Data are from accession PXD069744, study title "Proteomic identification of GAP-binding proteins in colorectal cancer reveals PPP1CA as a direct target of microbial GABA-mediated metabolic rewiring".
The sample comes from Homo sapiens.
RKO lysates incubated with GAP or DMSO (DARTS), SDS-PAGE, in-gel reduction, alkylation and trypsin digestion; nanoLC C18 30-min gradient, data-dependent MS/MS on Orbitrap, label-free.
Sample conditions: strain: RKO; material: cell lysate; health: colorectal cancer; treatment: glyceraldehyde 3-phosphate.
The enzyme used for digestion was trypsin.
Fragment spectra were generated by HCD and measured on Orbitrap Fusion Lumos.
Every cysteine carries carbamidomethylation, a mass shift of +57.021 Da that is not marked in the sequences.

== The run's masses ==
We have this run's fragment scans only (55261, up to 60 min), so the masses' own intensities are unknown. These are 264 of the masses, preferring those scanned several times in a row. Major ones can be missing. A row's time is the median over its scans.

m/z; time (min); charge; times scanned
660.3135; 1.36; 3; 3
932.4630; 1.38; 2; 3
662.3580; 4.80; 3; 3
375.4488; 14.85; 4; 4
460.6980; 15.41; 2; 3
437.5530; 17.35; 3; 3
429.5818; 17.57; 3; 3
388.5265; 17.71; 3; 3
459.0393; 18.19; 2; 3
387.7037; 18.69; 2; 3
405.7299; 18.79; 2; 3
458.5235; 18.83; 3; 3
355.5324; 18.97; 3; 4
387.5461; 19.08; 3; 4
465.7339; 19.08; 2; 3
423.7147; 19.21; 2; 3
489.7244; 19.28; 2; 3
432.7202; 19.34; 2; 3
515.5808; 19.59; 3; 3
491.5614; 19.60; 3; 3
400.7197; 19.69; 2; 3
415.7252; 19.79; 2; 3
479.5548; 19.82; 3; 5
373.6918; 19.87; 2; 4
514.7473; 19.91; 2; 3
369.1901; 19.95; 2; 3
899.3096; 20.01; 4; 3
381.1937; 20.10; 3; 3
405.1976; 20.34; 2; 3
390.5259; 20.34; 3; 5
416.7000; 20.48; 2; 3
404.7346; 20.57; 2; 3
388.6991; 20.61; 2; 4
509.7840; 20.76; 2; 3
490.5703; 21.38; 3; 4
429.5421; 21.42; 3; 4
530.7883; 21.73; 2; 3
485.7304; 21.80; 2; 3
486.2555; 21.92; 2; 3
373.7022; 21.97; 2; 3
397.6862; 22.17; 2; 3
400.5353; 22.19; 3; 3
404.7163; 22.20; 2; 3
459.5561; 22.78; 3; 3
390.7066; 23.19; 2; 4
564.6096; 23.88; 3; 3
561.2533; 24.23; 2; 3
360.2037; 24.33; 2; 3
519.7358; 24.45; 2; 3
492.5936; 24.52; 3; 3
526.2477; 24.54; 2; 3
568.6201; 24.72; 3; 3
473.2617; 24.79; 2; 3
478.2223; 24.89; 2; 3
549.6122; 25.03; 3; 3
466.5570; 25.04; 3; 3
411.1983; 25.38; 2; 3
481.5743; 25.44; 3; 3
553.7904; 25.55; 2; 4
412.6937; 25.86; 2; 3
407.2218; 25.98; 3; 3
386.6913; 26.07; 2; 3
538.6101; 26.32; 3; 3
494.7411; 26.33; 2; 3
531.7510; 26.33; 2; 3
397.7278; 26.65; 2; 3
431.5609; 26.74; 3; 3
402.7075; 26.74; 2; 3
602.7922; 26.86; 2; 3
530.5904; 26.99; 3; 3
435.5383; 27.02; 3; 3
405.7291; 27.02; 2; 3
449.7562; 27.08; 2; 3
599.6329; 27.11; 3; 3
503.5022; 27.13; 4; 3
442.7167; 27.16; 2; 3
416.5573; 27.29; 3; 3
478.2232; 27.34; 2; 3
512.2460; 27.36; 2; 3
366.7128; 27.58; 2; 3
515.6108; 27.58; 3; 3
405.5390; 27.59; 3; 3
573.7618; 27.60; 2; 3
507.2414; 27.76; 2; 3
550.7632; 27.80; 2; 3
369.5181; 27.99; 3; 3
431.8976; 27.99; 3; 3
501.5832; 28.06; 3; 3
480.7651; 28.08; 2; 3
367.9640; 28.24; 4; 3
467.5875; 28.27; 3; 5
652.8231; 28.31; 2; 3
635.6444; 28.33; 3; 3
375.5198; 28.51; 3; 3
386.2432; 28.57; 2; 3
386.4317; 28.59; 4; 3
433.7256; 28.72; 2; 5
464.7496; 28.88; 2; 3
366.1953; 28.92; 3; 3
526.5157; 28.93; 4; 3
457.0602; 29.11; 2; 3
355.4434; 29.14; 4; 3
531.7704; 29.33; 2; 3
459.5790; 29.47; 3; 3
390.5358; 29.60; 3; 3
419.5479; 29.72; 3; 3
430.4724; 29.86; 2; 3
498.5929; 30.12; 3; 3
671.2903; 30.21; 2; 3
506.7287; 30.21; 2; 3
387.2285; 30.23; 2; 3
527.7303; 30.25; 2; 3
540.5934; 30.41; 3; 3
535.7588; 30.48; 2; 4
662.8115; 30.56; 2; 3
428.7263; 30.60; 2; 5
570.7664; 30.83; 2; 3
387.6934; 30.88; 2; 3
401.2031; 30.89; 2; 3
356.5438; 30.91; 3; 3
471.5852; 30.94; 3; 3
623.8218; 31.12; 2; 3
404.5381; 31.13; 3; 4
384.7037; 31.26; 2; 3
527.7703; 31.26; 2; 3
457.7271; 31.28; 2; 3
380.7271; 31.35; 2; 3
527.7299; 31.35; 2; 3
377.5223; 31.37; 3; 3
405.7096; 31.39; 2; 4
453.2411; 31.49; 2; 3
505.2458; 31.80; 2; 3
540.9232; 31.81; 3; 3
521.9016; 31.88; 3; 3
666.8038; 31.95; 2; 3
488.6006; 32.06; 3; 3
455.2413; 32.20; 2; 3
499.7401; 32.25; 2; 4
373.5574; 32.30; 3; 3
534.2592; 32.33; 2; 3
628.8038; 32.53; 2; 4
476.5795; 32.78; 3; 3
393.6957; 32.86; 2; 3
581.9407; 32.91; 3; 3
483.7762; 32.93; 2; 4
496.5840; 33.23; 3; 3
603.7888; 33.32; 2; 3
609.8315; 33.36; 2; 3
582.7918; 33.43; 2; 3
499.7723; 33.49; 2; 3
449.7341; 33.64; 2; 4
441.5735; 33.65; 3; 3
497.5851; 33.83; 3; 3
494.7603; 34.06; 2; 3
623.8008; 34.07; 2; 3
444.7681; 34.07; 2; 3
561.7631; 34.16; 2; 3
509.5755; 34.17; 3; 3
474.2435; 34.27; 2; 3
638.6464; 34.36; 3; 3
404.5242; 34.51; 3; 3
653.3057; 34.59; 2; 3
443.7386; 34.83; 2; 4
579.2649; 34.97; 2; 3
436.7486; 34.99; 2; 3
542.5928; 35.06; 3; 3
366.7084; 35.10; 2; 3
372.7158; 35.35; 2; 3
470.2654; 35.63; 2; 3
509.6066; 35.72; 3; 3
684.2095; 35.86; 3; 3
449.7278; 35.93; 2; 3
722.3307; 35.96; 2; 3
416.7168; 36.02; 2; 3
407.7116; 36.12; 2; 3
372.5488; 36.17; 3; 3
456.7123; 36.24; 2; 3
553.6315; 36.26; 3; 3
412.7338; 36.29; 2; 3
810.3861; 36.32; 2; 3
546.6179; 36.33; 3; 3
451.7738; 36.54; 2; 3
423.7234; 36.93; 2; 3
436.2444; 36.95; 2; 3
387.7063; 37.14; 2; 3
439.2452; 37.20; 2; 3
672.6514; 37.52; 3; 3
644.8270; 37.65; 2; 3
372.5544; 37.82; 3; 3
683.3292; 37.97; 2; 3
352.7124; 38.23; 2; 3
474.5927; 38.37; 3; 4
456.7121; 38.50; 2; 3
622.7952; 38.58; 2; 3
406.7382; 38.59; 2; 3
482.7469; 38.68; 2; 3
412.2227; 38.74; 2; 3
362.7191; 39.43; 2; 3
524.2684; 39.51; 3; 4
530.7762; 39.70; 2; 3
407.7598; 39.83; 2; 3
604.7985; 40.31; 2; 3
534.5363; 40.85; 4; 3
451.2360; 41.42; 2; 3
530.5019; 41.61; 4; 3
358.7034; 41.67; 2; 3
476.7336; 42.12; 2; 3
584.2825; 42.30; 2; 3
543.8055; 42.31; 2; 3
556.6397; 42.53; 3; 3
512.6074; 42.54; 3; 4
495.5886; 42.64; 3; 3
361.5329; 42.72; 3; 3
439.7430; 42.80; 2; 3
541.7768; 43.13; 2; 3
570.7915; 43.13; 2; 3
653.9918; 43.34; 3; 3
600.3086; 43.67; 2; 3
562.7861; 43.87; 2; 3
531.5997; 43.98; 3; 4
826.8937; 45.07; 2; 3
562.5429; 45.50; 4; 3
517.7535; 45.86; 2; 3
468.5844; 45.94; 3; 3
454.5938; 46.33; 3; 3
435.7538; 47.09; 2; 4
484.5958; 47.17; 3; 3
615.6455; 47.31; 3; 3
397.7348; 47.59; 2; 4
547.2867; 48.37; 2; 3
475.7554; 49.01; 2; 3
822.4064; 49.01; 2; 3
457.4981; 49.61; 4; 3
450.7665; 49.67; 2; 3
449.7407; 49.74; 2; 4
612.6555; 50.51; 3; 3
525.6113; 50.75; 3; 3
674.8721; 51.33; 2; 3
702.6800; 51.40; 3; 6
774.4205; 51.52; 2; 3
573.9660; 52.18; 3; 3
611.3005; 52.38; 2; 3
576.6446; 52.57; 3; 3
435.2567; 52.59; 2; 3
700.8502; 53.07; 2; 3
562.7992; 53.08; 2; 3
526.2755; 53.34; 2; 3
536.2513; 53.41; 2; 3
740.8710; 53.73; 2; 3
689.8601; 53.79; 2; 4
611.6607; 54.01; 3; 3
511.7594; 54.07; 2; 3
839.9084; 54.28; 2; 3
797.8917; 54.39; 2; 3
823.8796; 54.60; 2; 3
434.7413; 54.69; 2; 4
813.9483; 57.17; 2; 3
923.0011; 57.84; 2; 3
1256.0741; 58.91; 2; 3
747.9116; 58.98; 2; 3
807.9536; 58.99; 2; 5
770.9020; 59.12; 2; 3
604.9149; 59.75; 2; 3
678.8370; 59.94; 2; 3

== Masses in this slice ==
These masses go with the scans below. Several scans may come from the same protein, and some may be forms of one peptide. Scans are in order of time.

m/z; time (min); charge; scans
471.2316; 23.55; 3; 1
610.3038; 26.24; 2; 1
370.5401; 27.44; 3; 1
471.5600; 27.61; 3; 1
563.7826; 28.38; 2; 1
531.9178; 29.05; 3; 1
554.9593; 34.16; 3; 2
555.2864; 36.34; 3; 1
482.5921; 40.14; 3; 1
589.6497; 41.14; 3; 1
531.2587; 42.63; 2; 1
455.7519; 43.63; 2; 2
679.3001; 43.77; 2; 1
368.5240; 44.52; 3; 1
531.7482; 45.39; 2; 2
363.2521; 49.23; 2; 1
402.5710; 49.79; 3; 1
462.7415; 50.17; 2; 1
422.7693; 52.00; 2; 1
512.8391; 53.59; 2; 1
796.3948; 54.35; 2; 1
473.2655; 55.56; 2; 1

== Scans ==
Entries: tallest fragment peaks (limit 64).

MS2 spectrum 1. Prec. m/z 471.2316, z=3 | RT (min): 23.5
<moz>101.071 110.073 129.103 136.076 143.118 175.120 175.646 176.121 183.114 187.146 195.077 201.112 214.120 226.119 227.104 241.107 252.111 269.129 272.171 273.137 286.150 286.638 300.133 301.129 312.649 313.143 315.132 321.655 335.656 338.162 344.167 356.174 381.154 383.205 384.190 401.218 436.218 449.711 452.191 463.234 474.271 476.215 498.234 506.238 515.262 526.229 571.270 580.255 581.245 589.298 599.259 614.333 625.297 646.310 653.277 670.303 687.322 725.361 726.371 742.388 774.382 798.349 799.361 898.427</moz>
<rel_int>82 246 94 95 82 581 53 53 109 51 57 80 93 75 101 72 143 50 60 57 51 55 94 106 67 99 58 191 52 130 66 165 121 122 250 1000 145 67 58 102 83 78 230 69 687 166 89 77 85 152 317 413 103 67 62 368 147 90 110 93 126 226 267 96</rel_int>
Leading candidate: AFHNEAQVNPER, 0.99
Labelled peaks: immonium Q at 101.071, immonium H at 110.073, y1 at 175.120, y3^2 at 201.112, int VN at 214.120, int PE at 227.104, int HN at 252.111, y2-18 at 286.150, b5^2 at 300.133, int NEA at 315.132, b6^2 at 335.656, b3-18 at 338.162, b3 at 356.174, int HNE at 381.154, y3-18 at 383.205, y3-17 at 384.190, y3 at 401.218, int HNEA at 452.191, y4-17 at 498.234, b9^2 at 506.238, y4 at 515.262, b5-18 at 581.245, b5 at 599.259, y5 at 614.333, b6-17 at 653.277, b6 at 670.303, y6-17 at 725.361, y6 at 742.388, b7 at 798.349

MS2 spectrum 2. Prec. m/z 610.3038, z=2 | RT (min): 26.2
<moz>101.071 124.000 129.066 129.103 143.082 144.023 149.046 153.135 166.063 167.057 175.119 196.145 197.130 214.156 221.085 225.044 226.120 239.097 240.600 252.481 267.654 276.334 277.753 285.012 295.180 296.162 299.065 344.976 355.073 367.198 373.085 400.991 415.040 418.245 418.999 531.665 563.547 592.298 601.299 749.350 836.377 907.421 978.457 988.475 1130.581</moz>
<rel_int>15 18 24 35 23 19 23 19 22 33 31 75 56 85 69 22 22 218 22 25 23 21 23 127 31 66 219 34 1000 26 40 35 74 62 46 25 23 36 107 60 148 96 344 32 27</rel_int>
Leading candidate: QIAASSQ[+0.9840]DSVGR, 0.95
Labelled peaks: a1 at 101.071, y1 at 175.119, a2 at 214.156, b3-18 at 295.180, b3-17 at 296.162, b4-17 at 367.198, y4 at 418.245, precursor-18^2 at 601.299, y7 at 749.350, y8 at 836.377, y9 at 907.421, y10 at 978.457, b10 at 988.475

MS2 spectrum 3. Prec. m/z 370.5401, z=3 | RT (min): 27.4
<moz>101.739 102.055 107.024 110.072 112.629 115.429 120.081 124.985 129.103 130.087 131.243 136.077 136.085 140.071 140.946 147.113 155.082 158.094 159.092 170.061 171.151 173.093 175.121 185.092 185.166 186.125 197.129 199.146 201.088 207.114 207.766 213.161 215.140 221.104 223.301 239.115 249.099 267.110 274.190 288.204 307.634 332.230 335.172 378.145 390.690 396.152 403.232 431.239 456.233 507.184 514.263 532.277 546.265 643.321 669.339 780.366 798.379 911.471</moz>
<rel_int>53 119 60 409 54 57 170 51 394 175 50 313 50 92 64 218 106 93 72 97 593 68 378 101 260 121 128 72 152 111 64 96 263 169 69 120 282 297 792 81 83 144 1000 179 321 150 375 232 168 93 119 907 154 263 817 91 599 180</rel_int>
Leading candidate: VVLEHEEVR, 0.99
Labelled peaks: immonium E at 102.055, immonium H at 110.072, y1-17 at 158.094, a2 at 171.151, y1 at 175.121, int VL-28 at 185.166, b2 at 199.146, int VL at 213.161, int EH-28 at 239.115, int EH-18 at 249.099, int EH at 267.110, y2 at 274.190, y5^2 at 335.172, int EHE-18 at 378.145, y6-18^2 at 390.690, int EHE at 396.152, y3 at 403.232, y7^2 at 456.233, y4-18 at 514.263, y4 at 532.277, y5 at 669.339, y6-18 at 780.366, y6 at 798.379, y7 at 911.471

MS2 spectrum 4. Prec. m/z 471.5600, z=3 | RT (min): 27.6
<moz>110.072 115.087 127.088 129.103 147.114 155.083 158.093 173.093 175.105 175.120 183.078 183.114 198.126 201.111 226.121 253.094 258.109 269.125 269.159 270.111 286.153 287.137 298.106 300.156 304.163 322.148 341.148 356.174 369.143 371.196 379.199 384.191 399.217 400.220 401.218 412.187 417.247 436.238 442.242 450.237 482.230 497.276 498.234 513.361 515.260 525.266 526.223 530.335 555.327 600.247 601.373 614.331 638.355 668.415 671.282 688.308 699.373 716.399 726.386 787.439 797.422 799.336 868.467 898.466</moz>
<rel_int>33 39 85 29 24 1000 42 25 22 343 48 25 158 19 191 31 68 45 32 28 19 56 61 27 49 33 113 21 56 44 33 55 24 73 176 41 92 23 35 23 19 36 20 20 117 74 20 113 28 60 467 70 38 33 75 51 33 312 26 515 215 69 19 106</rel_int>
Relative to scan 1, the neutral mass is about 0.99 Da heavier. Shared peaks include that scan's b3, y1, y3, y3^2, y4 and y5. Shifted by that mass: scan 1's b5 to 600.247, b6 to 671.282, b7 to 799.336.
Leading candidate: AFHN[+0.9840]EAQVNPER, 0.95
Labelled peaks: immonium H at 110.072, y1-17 at 158.093, y1 at 175.120, y3^2 at 201.111, y2-18 at 286.153, y2-17 at 287.137, y2 at 304.163, int NPE at 341.148, b3 at 356.174, y3-17 at 384.191, y3 at 401.218, y4-17 at 498.234, y4 at 515.260, b5 at 600.247, y5 at 614.331, b6 at 671.282, b7 at 799.336

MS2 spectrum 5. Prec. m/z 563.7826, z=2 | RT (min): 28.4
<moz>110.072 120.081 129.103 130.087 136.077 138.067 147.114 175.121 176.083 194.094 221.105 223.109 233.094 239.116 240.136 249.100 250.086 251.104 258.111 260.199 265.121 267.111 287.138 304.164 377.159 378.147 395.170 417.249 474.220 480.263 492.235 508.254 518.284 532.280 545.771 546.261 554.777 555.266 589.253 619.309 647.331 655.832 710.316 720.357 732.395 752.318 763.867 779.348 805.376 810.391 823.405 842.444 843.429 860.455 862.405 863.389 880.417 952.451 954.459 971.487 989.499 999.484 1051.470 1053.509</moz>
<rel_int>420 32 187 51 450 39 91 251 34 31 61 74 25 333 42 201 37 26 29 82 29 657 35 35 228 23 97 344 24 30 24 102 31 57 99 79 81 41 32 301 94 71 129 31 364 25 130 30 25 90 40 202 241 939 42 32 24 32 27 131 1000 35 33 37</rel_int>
Leading candidate: HEQISDLER, 0.99
Labelled peaks: immonium H at 110.072, y1 at 175.121, a2 at 239.116, b2-18 at 249.100, int EQ at 258.111, b2 at 267.111, y2-17 at 287.138, y2 at 304.164, b3-18 at 377.159, b3-17 at 378.147, b3 at 395.170, y3 at 417.249, a4 at 480.263, b4 at 508.254, y4 at 532.280, precursor-18^2 at 554.777, precursor-17^2 at 555.266, y5 at 619.309, b6 at 710.316, y6 at 732.395, b7 at 823.405, y7-18 at 842.444, y7-17 at 843.429, y7 at 860.455, b8 at 952.451, y8-18 at 971.487, y8 at 989.499

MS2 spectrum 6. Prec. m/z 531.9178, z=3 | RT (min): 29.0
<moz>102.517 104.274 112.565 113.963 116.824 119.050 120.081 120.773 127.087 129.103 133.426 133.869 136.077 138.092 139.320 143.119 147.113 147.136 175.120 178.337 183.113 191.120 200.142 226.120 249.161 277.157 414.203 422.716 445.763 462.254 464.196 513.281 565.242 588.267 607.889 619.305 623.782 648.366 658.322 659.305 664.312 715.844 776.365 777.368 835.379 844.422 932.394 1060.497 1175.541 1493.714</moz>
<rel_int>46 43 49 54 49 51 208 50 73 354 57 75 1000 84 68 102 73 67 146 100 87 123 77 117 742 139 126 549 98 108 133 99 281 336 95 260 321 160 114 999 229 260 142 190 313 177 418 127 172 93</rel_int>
Leading candidate: YLAADKD[-18.0106]GNVTCER, 0.90
Labelled peaks: immonium Y at 136.077, y1 at 175.120, int KD[-18.0106] at 226.120, a2 at 249.161, b2 at 277.157, y3 at 464.196, y4 at 565.242, y10^2 at 588.267, y11^2 at 623.782, y12^2 at 659.305, y5 at 664.312, y13^2 at 715.844, y7 at 835.379, y8 at 932.394, y9 at 1060.497

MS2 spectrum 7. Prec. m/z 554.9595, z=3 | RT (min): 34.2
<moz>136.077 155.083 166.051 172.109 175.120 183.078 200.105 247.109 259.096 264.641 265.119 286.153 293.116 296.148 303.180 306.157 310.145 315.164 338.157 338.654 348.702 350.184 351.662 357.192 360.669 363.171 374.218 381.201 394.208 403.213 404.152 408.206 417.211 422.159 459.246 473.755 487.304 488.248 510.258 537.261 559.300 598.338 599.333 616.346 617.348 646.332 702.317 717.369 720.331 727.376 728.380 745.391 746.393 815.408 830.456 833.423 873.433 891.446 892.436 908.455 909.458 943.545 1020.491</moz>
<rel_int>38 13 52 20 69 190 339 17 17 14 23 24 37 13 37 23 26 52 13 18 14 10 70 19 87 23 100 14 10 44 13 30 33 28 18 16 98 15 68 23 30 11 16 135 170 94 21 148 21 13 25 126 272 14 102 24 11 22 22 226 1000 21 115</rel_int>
Leading candidate: HALHCTILASAGQQR, 0.99
Labelled peaks: y1 at 175.120, y2-17 at 286.153, y2 at 303.180, b5^2 at 310.145, y7-18^2 at 350.184, b6-18^2 at 351.662, b6^2 at 360.669, b7-18^2 at 408.206, b7^2 at 417.211, b4 at 459.246, b8^2 at 473.755, y5 at 559.300, y6 at 646.332, b6-18 at 702.317, y7 at 717.369, b6 at 720.331, b7-18 at 815.408, y8 at 830.456, b7 at 833.423, y9 at 943.545
Likely interfering peptide: AQYEEIAQR (2+), giving b2 at 200.105, b3 at 363.171, y3 at 374.218, y4 at 487.304, y5 at 616.346, y6 at 745.391, y7 at 908.455

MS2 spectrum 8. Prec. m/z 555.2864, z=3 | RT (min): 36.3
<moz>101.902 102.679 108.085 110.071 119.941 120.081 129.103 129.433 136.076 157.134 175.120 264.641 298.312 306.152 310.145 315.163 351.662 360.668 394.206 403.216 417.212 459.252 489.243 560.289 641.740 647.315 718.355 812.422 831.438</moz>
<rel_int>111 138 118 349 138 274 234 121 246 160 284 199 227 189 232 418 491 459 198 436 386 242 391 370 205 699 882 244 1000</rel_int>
Against scan 7, the neutral mass is about 0.98 Da heavier. The peaks in common include scan 7's b4, b5^2, b6^2, b7^2 and y1. Shifted by that mass: scan 7's y5 to 560.289, y6 to 647.315, y7 to 718.355, y8 to 831.438.
Leading candidate: HALHCTILASAGQQ[+0.9840]R, 0.55; HALHCTILASAGQ[+0.9840]QR, 0.40
The site of the modification is ambiguous.
Labelled peaks, taking the likeliest candidate: immonium H at 110.071, y1 at 175.120, b5^2 at 310.145, b6-18^2 at 351.662, b6^2 at 360.668, b7^2 at 417.212, b4 at 459.252, y4 at 489.243, y5 at 560.289, y6 at 647.315, y7 at 718.355, y8 at 831.438

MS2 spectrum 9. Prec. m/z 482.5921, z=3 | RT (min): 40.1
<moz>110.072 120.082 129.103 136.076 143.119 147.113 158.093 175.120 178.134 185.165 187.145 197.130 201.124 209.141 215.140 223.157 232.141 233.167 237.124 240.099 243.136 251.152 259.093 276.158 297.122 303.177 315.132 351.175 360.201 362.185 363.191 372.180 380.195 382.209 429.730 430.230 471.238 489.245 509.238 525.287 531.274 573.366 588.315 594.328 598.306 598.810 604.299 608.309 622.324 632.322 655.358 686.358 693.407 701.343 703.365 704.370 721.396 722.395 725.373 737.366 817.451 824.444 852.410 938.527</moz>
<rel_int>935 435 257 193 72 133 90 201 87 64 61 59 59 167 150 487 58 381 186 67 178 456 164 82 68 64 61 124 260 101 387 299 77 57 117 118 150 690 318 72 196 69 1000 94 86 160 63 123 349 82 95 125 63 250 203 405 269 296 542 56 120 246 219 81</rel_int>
Leading candidate: HLEEIVHVEQGR, 0.99
Labelled peaks: immonium H at 110.072, y1-17 at 158.093, y1 at 175.120, int LE-28 at 215.140, a2 at 223.157, y2 at 232.141, int LE at 243.136, b2 at 251.152, int EE at 259.093, int EQG-18 at 297.122, int EQG at 315.132, y3 at 360.201, b3-18 at 362.185, y6^2 at 363.191, int LEE at 372.180, b3 at 380.195, b7^2 at 429.730, b7^2 iso1 at 430.230, y4-18 at 471.238, y4 at 489.245, b4 at 509.238, y5 at 588.315, a5 at 594.328, y10^2 at 598.306, b10-18^2 at 598.810, b5 at 622.324, b6 at 721.396, y6 at 725.373, y7 at 824.444

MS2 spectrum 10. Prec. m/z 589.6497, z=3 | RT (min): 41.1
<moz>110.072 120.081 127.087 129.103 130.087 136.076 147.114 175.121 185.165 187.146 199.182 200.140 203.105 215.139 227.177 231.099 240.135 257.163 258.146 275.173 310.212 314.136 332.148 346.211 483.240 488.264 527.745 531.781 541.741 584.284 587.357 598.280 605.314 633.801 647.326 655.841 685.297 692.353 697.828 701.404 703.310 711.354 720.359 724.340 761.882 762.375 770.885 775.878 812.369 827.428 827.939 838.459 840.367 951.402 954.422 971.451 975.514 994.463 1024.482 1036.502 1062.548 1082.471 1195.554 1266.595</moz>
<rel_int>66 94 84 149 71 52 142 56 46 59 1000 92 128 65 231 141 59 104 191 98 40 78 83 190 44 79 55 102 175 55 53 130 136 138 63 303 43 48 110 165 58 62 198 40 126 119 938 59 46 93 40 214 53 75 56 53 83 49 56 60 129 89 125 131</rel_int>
Leading candidate: LITQ[+0.9840]TFSHHNQLAQK, 0.99
Labelled peaks: immonium H at 110.072, immonium F at 120.081, y1-18 at 129.103, y1-17 at 130.087, y1 at 147.114, int IT-28 at 187.146, a2 at 199.182, int TQ[+0.9840]-28 at 203.105, int IT at 215.139, b2 at 227.177, int TQ[+0.9840] at 231.099, y2-18 at 257.163, y2-17 at 258.146, y2 at 275.173, b3-18 at 310.212, int TQ[+0.9840]T-18 at 314.136, int TQ[+0.9840]T at 332.148, y3 at 346.211, y8^2 at 488.264, y9^2 at 531.781, y5 at 587.357, y10^2 at 605.314, y11-17^2 at 647.326, y11^2 at 655.841, y6 at 701.404, y12^2 at 720.359, y13-18^2 at 761.882, y13-17^2 at 762.375, y13^2 at 770.885, y14^2 at 827.428, y7 at 838.459, y8 at 975.514, y9 at 1062.548

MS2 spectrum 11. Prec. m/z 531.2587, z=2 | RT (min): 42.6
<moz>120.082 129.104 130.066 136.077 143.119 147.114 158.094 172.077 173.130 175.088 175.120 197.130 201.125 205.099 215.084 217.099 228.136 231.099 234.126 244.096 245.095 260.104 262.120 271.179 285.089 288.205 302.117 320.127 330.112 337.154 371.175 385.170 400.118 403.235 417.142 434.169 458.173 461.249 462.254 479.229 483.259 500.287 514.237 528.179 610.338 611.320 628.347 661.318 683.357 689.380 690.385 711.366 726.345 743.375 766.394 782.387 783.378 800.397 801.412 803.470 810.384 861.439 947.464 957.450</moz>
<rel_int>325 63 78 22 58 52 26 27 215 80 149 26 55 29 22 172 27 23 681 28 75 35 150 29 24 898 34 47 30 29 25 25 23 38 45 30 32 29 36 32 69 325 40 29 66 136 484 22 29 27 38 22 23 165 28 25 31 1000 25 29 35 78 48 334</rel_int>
Leading candidate: NFGDQPDIR, 0.99
Labelled peaks: immonium F at 120.082, y1-17 at 158.094, y1 at 175.120, int FG at 205.099, a2 at 234.126, int DQ at 244.096, b2-17 at 245.095, b2 at 262.120, y2-17 at 271.179, y2 at 288.205, b3-17 at 302.117, int FGD at 320.127, y3 at 403.235, b4-17 at 417.142, b4 at 434.169, y4-17 at 483.259, y4 at 500.287, y5-18 at 610.338, y5-17 at 611.320, y5 at 628.347, y6-17 at 726.345, y6 at 743.375, y7-18 at 782.387, y7-17 at 783.378, y7 at 800.397, y8 at 947.464

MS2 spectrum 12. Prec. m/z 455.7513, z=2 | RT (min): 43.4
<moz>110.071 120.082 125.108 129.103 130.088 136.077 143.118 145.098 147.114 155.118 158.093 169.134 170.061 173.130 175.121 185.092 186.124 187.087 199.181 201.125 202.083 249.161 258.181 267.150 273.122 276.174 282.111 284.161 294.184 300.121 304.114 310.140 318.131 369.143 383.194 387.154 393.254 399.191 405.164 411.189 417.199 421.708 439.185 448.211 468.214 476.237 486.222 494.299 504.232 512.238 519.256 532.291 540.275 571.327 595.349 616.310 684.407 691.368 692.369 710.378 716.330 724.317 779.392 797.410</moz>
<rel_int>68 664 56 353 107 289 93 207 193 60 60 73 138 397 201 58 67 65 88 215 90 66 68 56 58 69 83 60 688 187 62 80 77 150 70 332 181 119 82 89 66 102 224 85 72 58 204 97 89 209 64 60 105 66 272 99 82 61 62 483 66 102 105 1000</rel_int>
Leading candidate: ISSELFSK, 0.85
Labelled peaks: immonium F at 120.082, y1-18 at 129.103, y1-17 at 130.088, y1 at 147.114, a2 at 173.130, b2 at 201.125, int SSE at 304.114, b4-18 at 399.191, b4 at 417.199, y4 at 494.299, y6-18 at 692.369, y6 at 710.378, y7-18 at 779.392, y7 at 797.410

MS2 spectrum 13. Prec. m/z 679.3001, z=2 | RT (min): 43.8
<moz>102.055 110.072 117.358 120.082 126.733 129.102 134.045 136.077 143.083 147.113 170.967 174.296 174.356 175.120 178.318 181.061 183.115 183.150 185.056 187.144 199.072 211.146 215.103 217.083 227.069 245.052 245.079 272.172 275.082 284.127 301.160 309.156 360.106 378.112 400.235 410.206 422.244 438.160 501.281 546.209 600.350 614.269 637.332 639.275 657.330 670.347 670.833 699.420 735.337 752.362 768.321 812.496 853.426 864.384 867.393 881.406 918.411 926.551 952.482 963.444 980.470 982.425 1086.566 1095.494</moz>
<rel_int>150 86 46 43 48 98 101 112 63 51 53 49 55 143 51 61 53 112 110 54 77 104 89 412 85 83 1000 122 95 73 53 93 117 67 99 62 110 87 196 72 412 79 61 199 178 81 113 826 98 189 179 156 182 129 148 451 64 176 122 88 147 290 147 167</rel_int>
Leading candidate: LPPNTNDEVDED, 0.99
Labelled peaks: immonium E at 102.055, y1 at 134.045, a2 at 183.150, b2 at 211.146, y2-18 at 245.079, int PPN at 309.156, y3-18 at 360.106, y3 at 378.112, int PPNT at 410.206, b4 at 422.244, b6 at 637.332, int PPNTND at 639.275, b7-17 at 735.337, b7 at 752.362, b8-17 at 864.384, b8 at 881.406, a9 at 952.482, b9-17 at 963.444, b9 at 980.470, b10 at 1095.494

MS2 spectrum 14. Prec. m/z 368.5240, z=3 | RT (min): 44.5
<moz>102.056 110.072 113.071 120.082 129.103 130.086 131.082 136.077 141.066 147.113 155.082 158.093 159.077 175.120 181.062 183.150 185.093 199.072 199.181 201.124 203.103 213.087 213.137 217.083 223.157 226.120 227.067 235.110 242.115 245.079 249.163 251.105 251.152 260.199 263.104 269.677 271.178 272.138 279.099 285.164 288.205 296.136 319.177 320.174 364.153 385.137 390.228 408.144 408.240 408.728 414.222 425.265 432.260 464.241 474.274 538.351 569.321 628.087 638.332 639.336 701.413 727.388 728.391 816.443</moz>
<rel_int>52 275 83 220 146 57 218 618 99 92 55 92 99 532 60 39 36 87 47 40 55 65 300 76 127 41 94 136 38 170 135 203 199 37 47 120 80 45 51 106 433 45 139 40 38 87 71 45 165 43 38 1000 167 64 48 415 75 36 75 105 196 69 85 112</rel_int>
Leading candidate: GTEDYIHIR, 0.99
Labelled peaks: immonium E at 102.056, immonium H at 110.072, a2 at 131.082, immonium Y at 136.077, b2-18 at 141.066, y1-17 at 158.093, b2 at 159.077, y1 at 175.120, y3^2 at 213.137, int ED-28 at 217.083, int IH-28 at 223.157, int ED-18 at 227.067, int ED at 245.079, int DY-28 at 251.105, int IH at 251.152, y4^2 at 269.677, y2-17 at 271.178, int DY at 279.099, y2 at 288.205, b4-18 at 385.137, int EDY at 408.144, y3-17 at 408.240, y6^2 at 408.728, y3 at 425.265, y7-18^2 at 464.241, y4 at 538.351, y5 at 701.413, y6 at 816.443

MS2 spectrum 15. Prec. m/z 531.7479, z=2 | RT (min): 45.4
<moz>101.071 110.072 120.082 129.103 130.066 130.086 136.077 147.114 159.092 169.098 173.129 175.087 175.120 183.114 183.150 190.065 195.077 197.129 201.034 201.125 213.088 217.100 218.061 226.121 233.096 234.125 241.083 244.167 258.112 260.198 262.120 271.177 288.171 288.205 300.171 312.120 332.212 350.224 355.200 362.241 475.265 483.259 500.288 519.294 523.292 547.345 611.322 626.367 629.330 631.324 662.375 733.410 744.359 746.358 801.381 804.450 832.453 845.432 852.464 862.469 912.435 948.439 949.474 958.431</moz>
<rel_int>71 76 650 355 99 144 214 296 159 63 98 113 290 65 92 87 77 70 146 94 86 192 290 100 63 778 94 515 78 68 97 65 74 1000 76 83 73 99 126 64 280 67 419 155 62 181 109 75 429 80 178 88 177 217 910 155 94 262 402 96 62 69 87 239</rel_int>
Against scan 11, the neutral mass is about 0.98 Da heavier. Recurring here: scan 11's b2, y1, y2 and y4. Moved by the same mass: that scan's y5 to 629.330, y6 to 744.359, y7 to 801.381.
Leading candidate: NFGDQ[+0.9840]PDIR, 0.99
Labelled peaks: immonium F at 120.082, y1 at 175.120, int PD at 213.088, a2 at 234.125, b2 at 262.120, y2-17 at 271.177, y2 at 288.205, y4-17 at 483.259, y4 at 500.288, y5-18 at 611.322, y5 at 629.330, y6 at 744.359, y7 at 801.381

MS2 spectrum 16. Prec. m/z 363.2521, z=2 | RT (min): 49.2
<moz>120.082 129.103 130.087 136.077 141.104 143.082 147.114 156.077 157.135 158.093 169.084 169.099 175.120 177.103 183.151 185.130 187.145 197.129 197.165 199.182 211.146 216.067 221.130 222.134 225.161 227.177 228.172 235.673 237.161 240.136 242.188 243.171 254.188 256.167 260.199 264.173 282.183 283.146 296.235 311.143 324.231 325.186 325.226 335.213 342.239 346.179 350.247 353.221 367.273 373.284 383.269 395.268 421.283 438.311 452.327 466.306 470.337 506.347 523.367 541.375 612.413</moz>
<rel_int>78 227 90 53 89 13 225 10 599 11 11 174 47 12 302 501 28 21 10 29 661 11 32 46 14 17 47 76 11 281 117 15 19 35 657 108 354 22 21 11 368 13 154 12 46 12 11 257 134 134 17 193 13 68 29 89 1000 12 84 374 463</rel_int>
Leading candidate: LAAPLLK, 0.99
Labelled peaks: y1-18 at 129.103, y1-17 at 130.087, int AP-28 at 141.104, int AA at 143.082, y1 at 147.114, a2 at 157.135, int AP at 169.099, int PL-28 at 183.151, b2 at 185.130, int LL-28 at 199.182, int PL at 211.146, int LL at 227.177, a3 at 228.172, y4^2 at 235.673, int AAP at 240.136, y2-18 at 242.188, y2-17 at 243.171, b3 at 256.167, y2 at 260.199, int APL at 282.183, int PLL at 324.231, a4 at 325.226, b4-18 at 335.213, b4 at 353.221, y3 at 373.284, int APLL at 395.268, a5 at 438.311, y4-18 at 452.327, b5 at 466.306, y4 at 470.337, y5 at 541.375, y6 at 612.413

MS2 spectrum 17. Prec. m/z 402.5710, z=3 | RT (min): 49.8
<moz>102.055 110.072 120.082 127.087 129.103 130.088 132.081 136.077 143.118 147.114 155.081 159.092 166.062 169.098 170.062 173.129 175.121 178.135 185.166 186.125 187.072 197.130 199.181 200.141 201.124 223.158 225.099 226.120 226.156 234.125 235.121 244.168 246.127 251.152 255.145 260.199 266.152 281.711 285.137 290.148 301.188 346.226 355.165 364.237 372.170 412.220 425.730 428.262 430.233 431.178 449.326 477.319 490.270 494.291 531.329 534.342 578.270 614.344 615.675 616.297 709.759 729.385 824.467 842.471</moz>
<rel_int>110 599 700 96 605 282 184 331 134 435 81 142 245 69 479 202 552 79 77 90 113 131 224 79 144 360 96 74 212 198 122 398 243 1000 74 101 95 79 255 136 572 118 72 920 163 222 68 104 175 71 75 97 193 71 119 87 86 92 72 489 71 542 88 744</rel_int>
Leading candidate: ILHLLGQ[+0.9840]EGPK, 0.98
Labelled peaks: immonium E at 102.055, immonium H at 110.072, int GP-28 at 127.087, y1-18 at 129.103, y1-17 at 130.088, y1 at 147.114, int GP at 155.081, int GQ[+0.9840] at 187.072, a2 at 199.181, int LH-28 at 223.158, y2-18 at 226.156, y2 at 244.168, int LH at 251.152, y3 at 301.188, b3-18 at 346.226, b3 at 364.237, y4-18 at 412.220, y4 at 430.233, a4 at 449.326, b4 at 477.319, y9^2 at 490.270, y6 at 616.297, y7 at 729.385, y8-18 at 824.467, y8 at 842.471

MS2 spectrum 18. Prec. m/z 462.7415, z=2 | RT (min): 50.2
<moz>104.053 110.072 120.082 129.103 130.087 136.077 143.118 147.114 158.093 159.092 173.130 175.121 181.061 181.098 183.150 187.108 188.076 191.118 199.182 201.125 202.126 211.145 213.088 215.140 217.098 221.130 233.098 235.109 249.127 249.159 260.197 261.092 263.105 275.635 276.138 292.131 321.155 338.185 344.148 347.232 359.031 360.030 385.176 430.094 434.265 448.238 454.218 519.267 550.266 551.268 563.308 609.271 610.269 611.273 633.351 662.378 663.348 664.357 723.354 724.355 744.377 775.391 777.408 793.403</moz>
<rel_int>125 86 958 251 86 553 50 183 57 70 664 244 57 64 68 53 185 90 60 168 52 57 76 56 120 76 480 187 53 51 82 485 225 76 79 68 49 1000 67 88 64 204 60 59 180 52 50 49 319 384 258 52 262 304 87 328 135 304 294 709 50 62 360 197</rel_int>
Leading candidate: FDVQ[+0.9840]SSLK, 0.99
Labelled peaks: immonium F at 120.082, y1-18 at 129.103, y1-17 at 130.087, y1 at 147.114, a2 at 235.109, y2 at 260.197, b2 at 263.105, int DVQ[+0.9840] at 344.148, y3 at 347.232, y4 at 434.265, y5 at 563.308, y6 at 662.378, y7 at 777.408

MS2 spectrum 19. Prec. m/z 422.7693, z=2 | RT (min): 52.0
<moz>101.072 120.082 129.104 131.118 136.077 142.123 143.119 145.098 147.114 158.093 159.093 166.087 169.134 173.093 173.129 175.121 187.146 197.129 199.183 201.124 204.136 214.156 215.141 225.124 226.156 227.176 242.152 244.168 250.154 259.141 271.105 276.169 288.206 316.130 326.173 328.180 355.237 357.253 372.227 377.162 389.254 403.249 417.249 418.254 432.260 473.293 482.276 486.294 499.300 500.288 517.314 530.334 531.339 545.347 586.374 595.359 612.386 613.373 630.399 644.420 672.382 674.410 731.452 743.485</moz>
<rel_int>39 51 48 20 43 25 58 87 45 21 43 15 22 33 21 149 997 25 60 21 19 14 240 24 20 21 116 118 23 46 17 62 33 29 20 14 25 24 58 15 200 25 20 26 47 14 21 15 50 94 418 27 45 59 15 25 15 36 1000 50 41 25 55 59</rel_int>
Leading candidate: TLLQLTR, 0.99
Labelled peaks: immonium Q at 101.072, y1-17 at 158.093, y1 at 175.121, a2 at 187.146, b2-18 at 197.129, int LL-28 at 199.183, int LQ-28 at 214.156, b2 at 215.141, int LL at 227.176, int LQ at 242.152, y4-18^2 at 250.154, y2-17 at 259.141, y2 at 276.169, int LLQ at 355.237, y3-17 at 372.227, y3 at 389.254, y4-18 at 499.300, y4-17 at 500.288, y4 at 517.314, y5-18 at 612.386, y5-17 at 613.373, y5 at 630.399, y6 at 743.485

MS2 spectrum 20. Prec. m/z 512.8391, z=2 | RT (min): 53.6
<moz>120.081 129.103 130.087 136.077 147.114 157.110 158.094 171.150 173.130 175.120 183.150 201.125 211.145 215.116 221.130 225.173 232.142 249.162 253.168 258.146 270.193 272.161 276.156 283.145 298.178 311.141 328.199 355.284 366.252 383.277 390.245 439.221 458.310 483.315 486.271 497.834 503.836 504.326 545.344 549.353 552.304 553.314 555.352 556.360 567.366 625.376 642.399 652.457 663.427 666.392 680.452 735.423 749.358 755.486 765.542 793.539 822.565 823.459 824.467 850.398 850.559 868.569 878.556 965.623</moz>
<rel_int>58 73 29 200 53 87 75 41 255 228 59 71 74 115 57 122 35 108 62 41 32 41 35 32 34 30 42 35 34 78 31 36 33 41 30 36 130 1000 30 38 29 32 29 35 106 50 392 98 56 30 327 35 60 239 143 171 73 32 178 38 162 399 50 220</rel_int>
Leading candidate: RLLPSLIGR, 0.99
Labelled peaks: y1-18 at 157.110, y1-17 at 158.094, int SL-28 at 173.130, y1 at 175.120, int LP-28 at 183.150, int SL at 201.125, int LP at 211.145, y2-17 at 215.116, y2 at 232.142, b2-17 at 253.168, b2 at 270.193, int LPS at 298.178, y3-17 at 328.199, a3 at 355.284, b3-17 at 366.252, b3 at 383.277, y4 at 458.310, precursor-18^2 at 503.836, precursor-17^2 at 504.326, y5 at 545.344, b5-18 at 549.353, b5 at 567.366, y6-17 at 625.376, y6 at 642.399, a6 at 652.457, b6-17 at 663.427, b6 at 680.452, y7 at 755.486, a7 at 765.542, b7 at 793.539, a8 at 822.565, b8 at 850.559, y8 at 868.569

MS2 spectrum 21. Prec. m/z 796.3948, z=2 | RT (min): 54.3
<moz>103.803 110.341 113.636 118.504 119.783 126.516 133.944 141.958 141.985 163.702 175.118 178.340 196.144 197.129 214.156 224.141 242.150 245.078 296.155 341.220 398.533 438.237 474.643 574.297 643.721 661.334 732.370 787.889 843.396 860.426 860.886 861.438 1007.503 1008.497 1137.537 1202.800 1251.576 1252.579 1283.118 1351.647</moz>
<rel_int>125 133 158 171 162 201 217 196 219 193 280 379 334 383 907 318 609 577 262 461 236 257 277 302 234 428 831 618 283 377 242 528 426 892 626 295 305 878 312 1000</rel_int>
Leading candidate: QLVDEFQASGGVGER, 0.99
Labelled peaks: y1 at 175.118, a2 at 214.156, b2-18 at 224.141, b2 at 242.150, int DE at 245.078, b3 at 341.220, b4-18 at 438.237, y6 at 574.297, y7 at 661.334, b6 at 732.370, precursor-17^2 at 787.889, b7-17 at 843.396, b7 at 860.426, y10 at 1007.503, y12 at 1251.576

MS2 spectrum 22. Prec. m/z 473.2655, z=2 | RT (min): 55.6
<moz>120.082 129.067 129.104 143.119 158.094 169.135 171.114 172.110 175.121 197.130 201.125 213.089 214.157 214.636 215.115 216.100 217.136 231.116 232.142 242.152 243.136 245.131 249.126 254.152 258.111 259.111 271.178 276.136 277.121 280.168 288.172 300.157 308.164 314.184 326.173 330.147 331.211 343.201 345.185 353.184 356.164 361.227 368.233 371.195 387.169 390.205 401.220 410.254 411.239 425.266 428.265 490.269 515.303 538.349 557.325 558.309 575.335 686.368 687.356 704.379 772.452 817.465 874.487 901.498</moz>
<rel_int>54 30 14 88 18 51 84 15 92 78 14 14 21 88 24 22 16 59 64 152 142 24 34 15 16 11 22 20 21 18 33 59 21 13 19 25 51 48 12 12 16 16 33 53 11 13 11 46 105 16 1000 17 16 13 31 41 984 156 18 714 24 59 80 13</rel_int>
Leading candidate: QIEKNWK, 0.65
Labelled peaks: y1-18 at 129.104, a2 at 214.157, b2 at 242.152, int IE at 243.136, y4^2 at 288.172, a3 at 343.201, b3-18 at 353.184, b3 at 371.195, y4-18 at 557.325, y4-17 at 558.309, y4 at 575.335, y5-18 at 686.368, y5-17 at 687.356, y5 at 704.379, y6 at 817.465

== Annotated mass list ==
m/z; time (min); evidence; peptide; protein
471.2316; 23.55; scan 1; AFHNEAQVNPER; TCP1
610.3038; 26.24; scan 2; QIAASSQ[+0.9840]DSVGR; ALDH18A1
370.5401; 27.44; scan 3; VVLEHEEVR; COPG1
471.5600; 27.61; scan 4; AFHN[+0.9840]EAQVNPER; TCP1
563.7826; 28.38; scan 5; HEQISDLER; TPP2
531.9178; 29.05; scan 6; YLAADKD[-18.0106]GNVTCER; FSCN1
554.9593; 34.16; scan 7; HALHCTILASAGQQR; COPS4
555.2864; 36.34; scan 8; HALHCTILASAGQQ[+0.9840]R (site uncertain); COPS4
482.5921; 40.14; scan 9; HLEEIVHVEQGR; AMPD2
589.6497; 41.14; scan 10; LITQ[+0.9840]TFSHHNQLAQK; NUDC
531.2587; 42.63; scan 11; NFGDQPDIR; SF3B3
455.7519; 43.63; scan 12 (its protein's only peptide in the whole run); ISSELFSK; SYCP2L (rests on one peptide)
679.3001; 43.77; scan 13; LPPNTNDEVDED; SF3B3
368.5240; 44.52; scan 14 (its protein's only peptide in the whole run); GTEDYIHIR; EIF1B (or a close relative) (rests on one peptide)
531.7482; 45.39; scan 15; NFGDQ[+0.9840]PDIR; SF3B3
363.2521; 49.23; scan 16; LAAPLLK; ALDH18A1
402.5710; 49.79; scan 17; ILHLLGQ[+0.9840]EGPK; COPG1
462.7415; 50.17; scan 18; FDVQ[+0.9840]SSLK; TPP2
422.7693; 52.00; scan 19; TLLQLTR; ST6GALNAC4
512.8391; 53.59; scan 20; RLLPSLIGR; RSL1D1
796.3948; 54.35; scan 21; QLVDEFQASGGVGER; CRAT
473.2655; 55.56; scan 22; QIEKNWK (uncertain); HEATR1, if the peptide is right

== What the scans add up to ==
- Scans 2 and 16: 2 peptides of Delta-1-pyrroline-5-carboxylate synthase (ALDH18A1, P54886). These scans cover residues 418-424 and 442-453 of its 795 residues.
- Scans 3 and 17: 2 peptides of Coatomer subunit gamma-1 (COPG1, Q9Y678). These scans cover residues 455-465 and 480-488 of its 874 residues.
- Scans 5 and 18: 2 peptides of Tripeptidyl-peptidase 2 (TPP2, P29144). These scans cover residues 773-780 and 894-902 of its 1249 residues.
- Scans 11, 13 and 15: 2 peptides of Splicing factor 3B subunit 3 (SF3B3, Q15393). These scans cover residues 260-268 and 1058-1069 of its 1217 residues.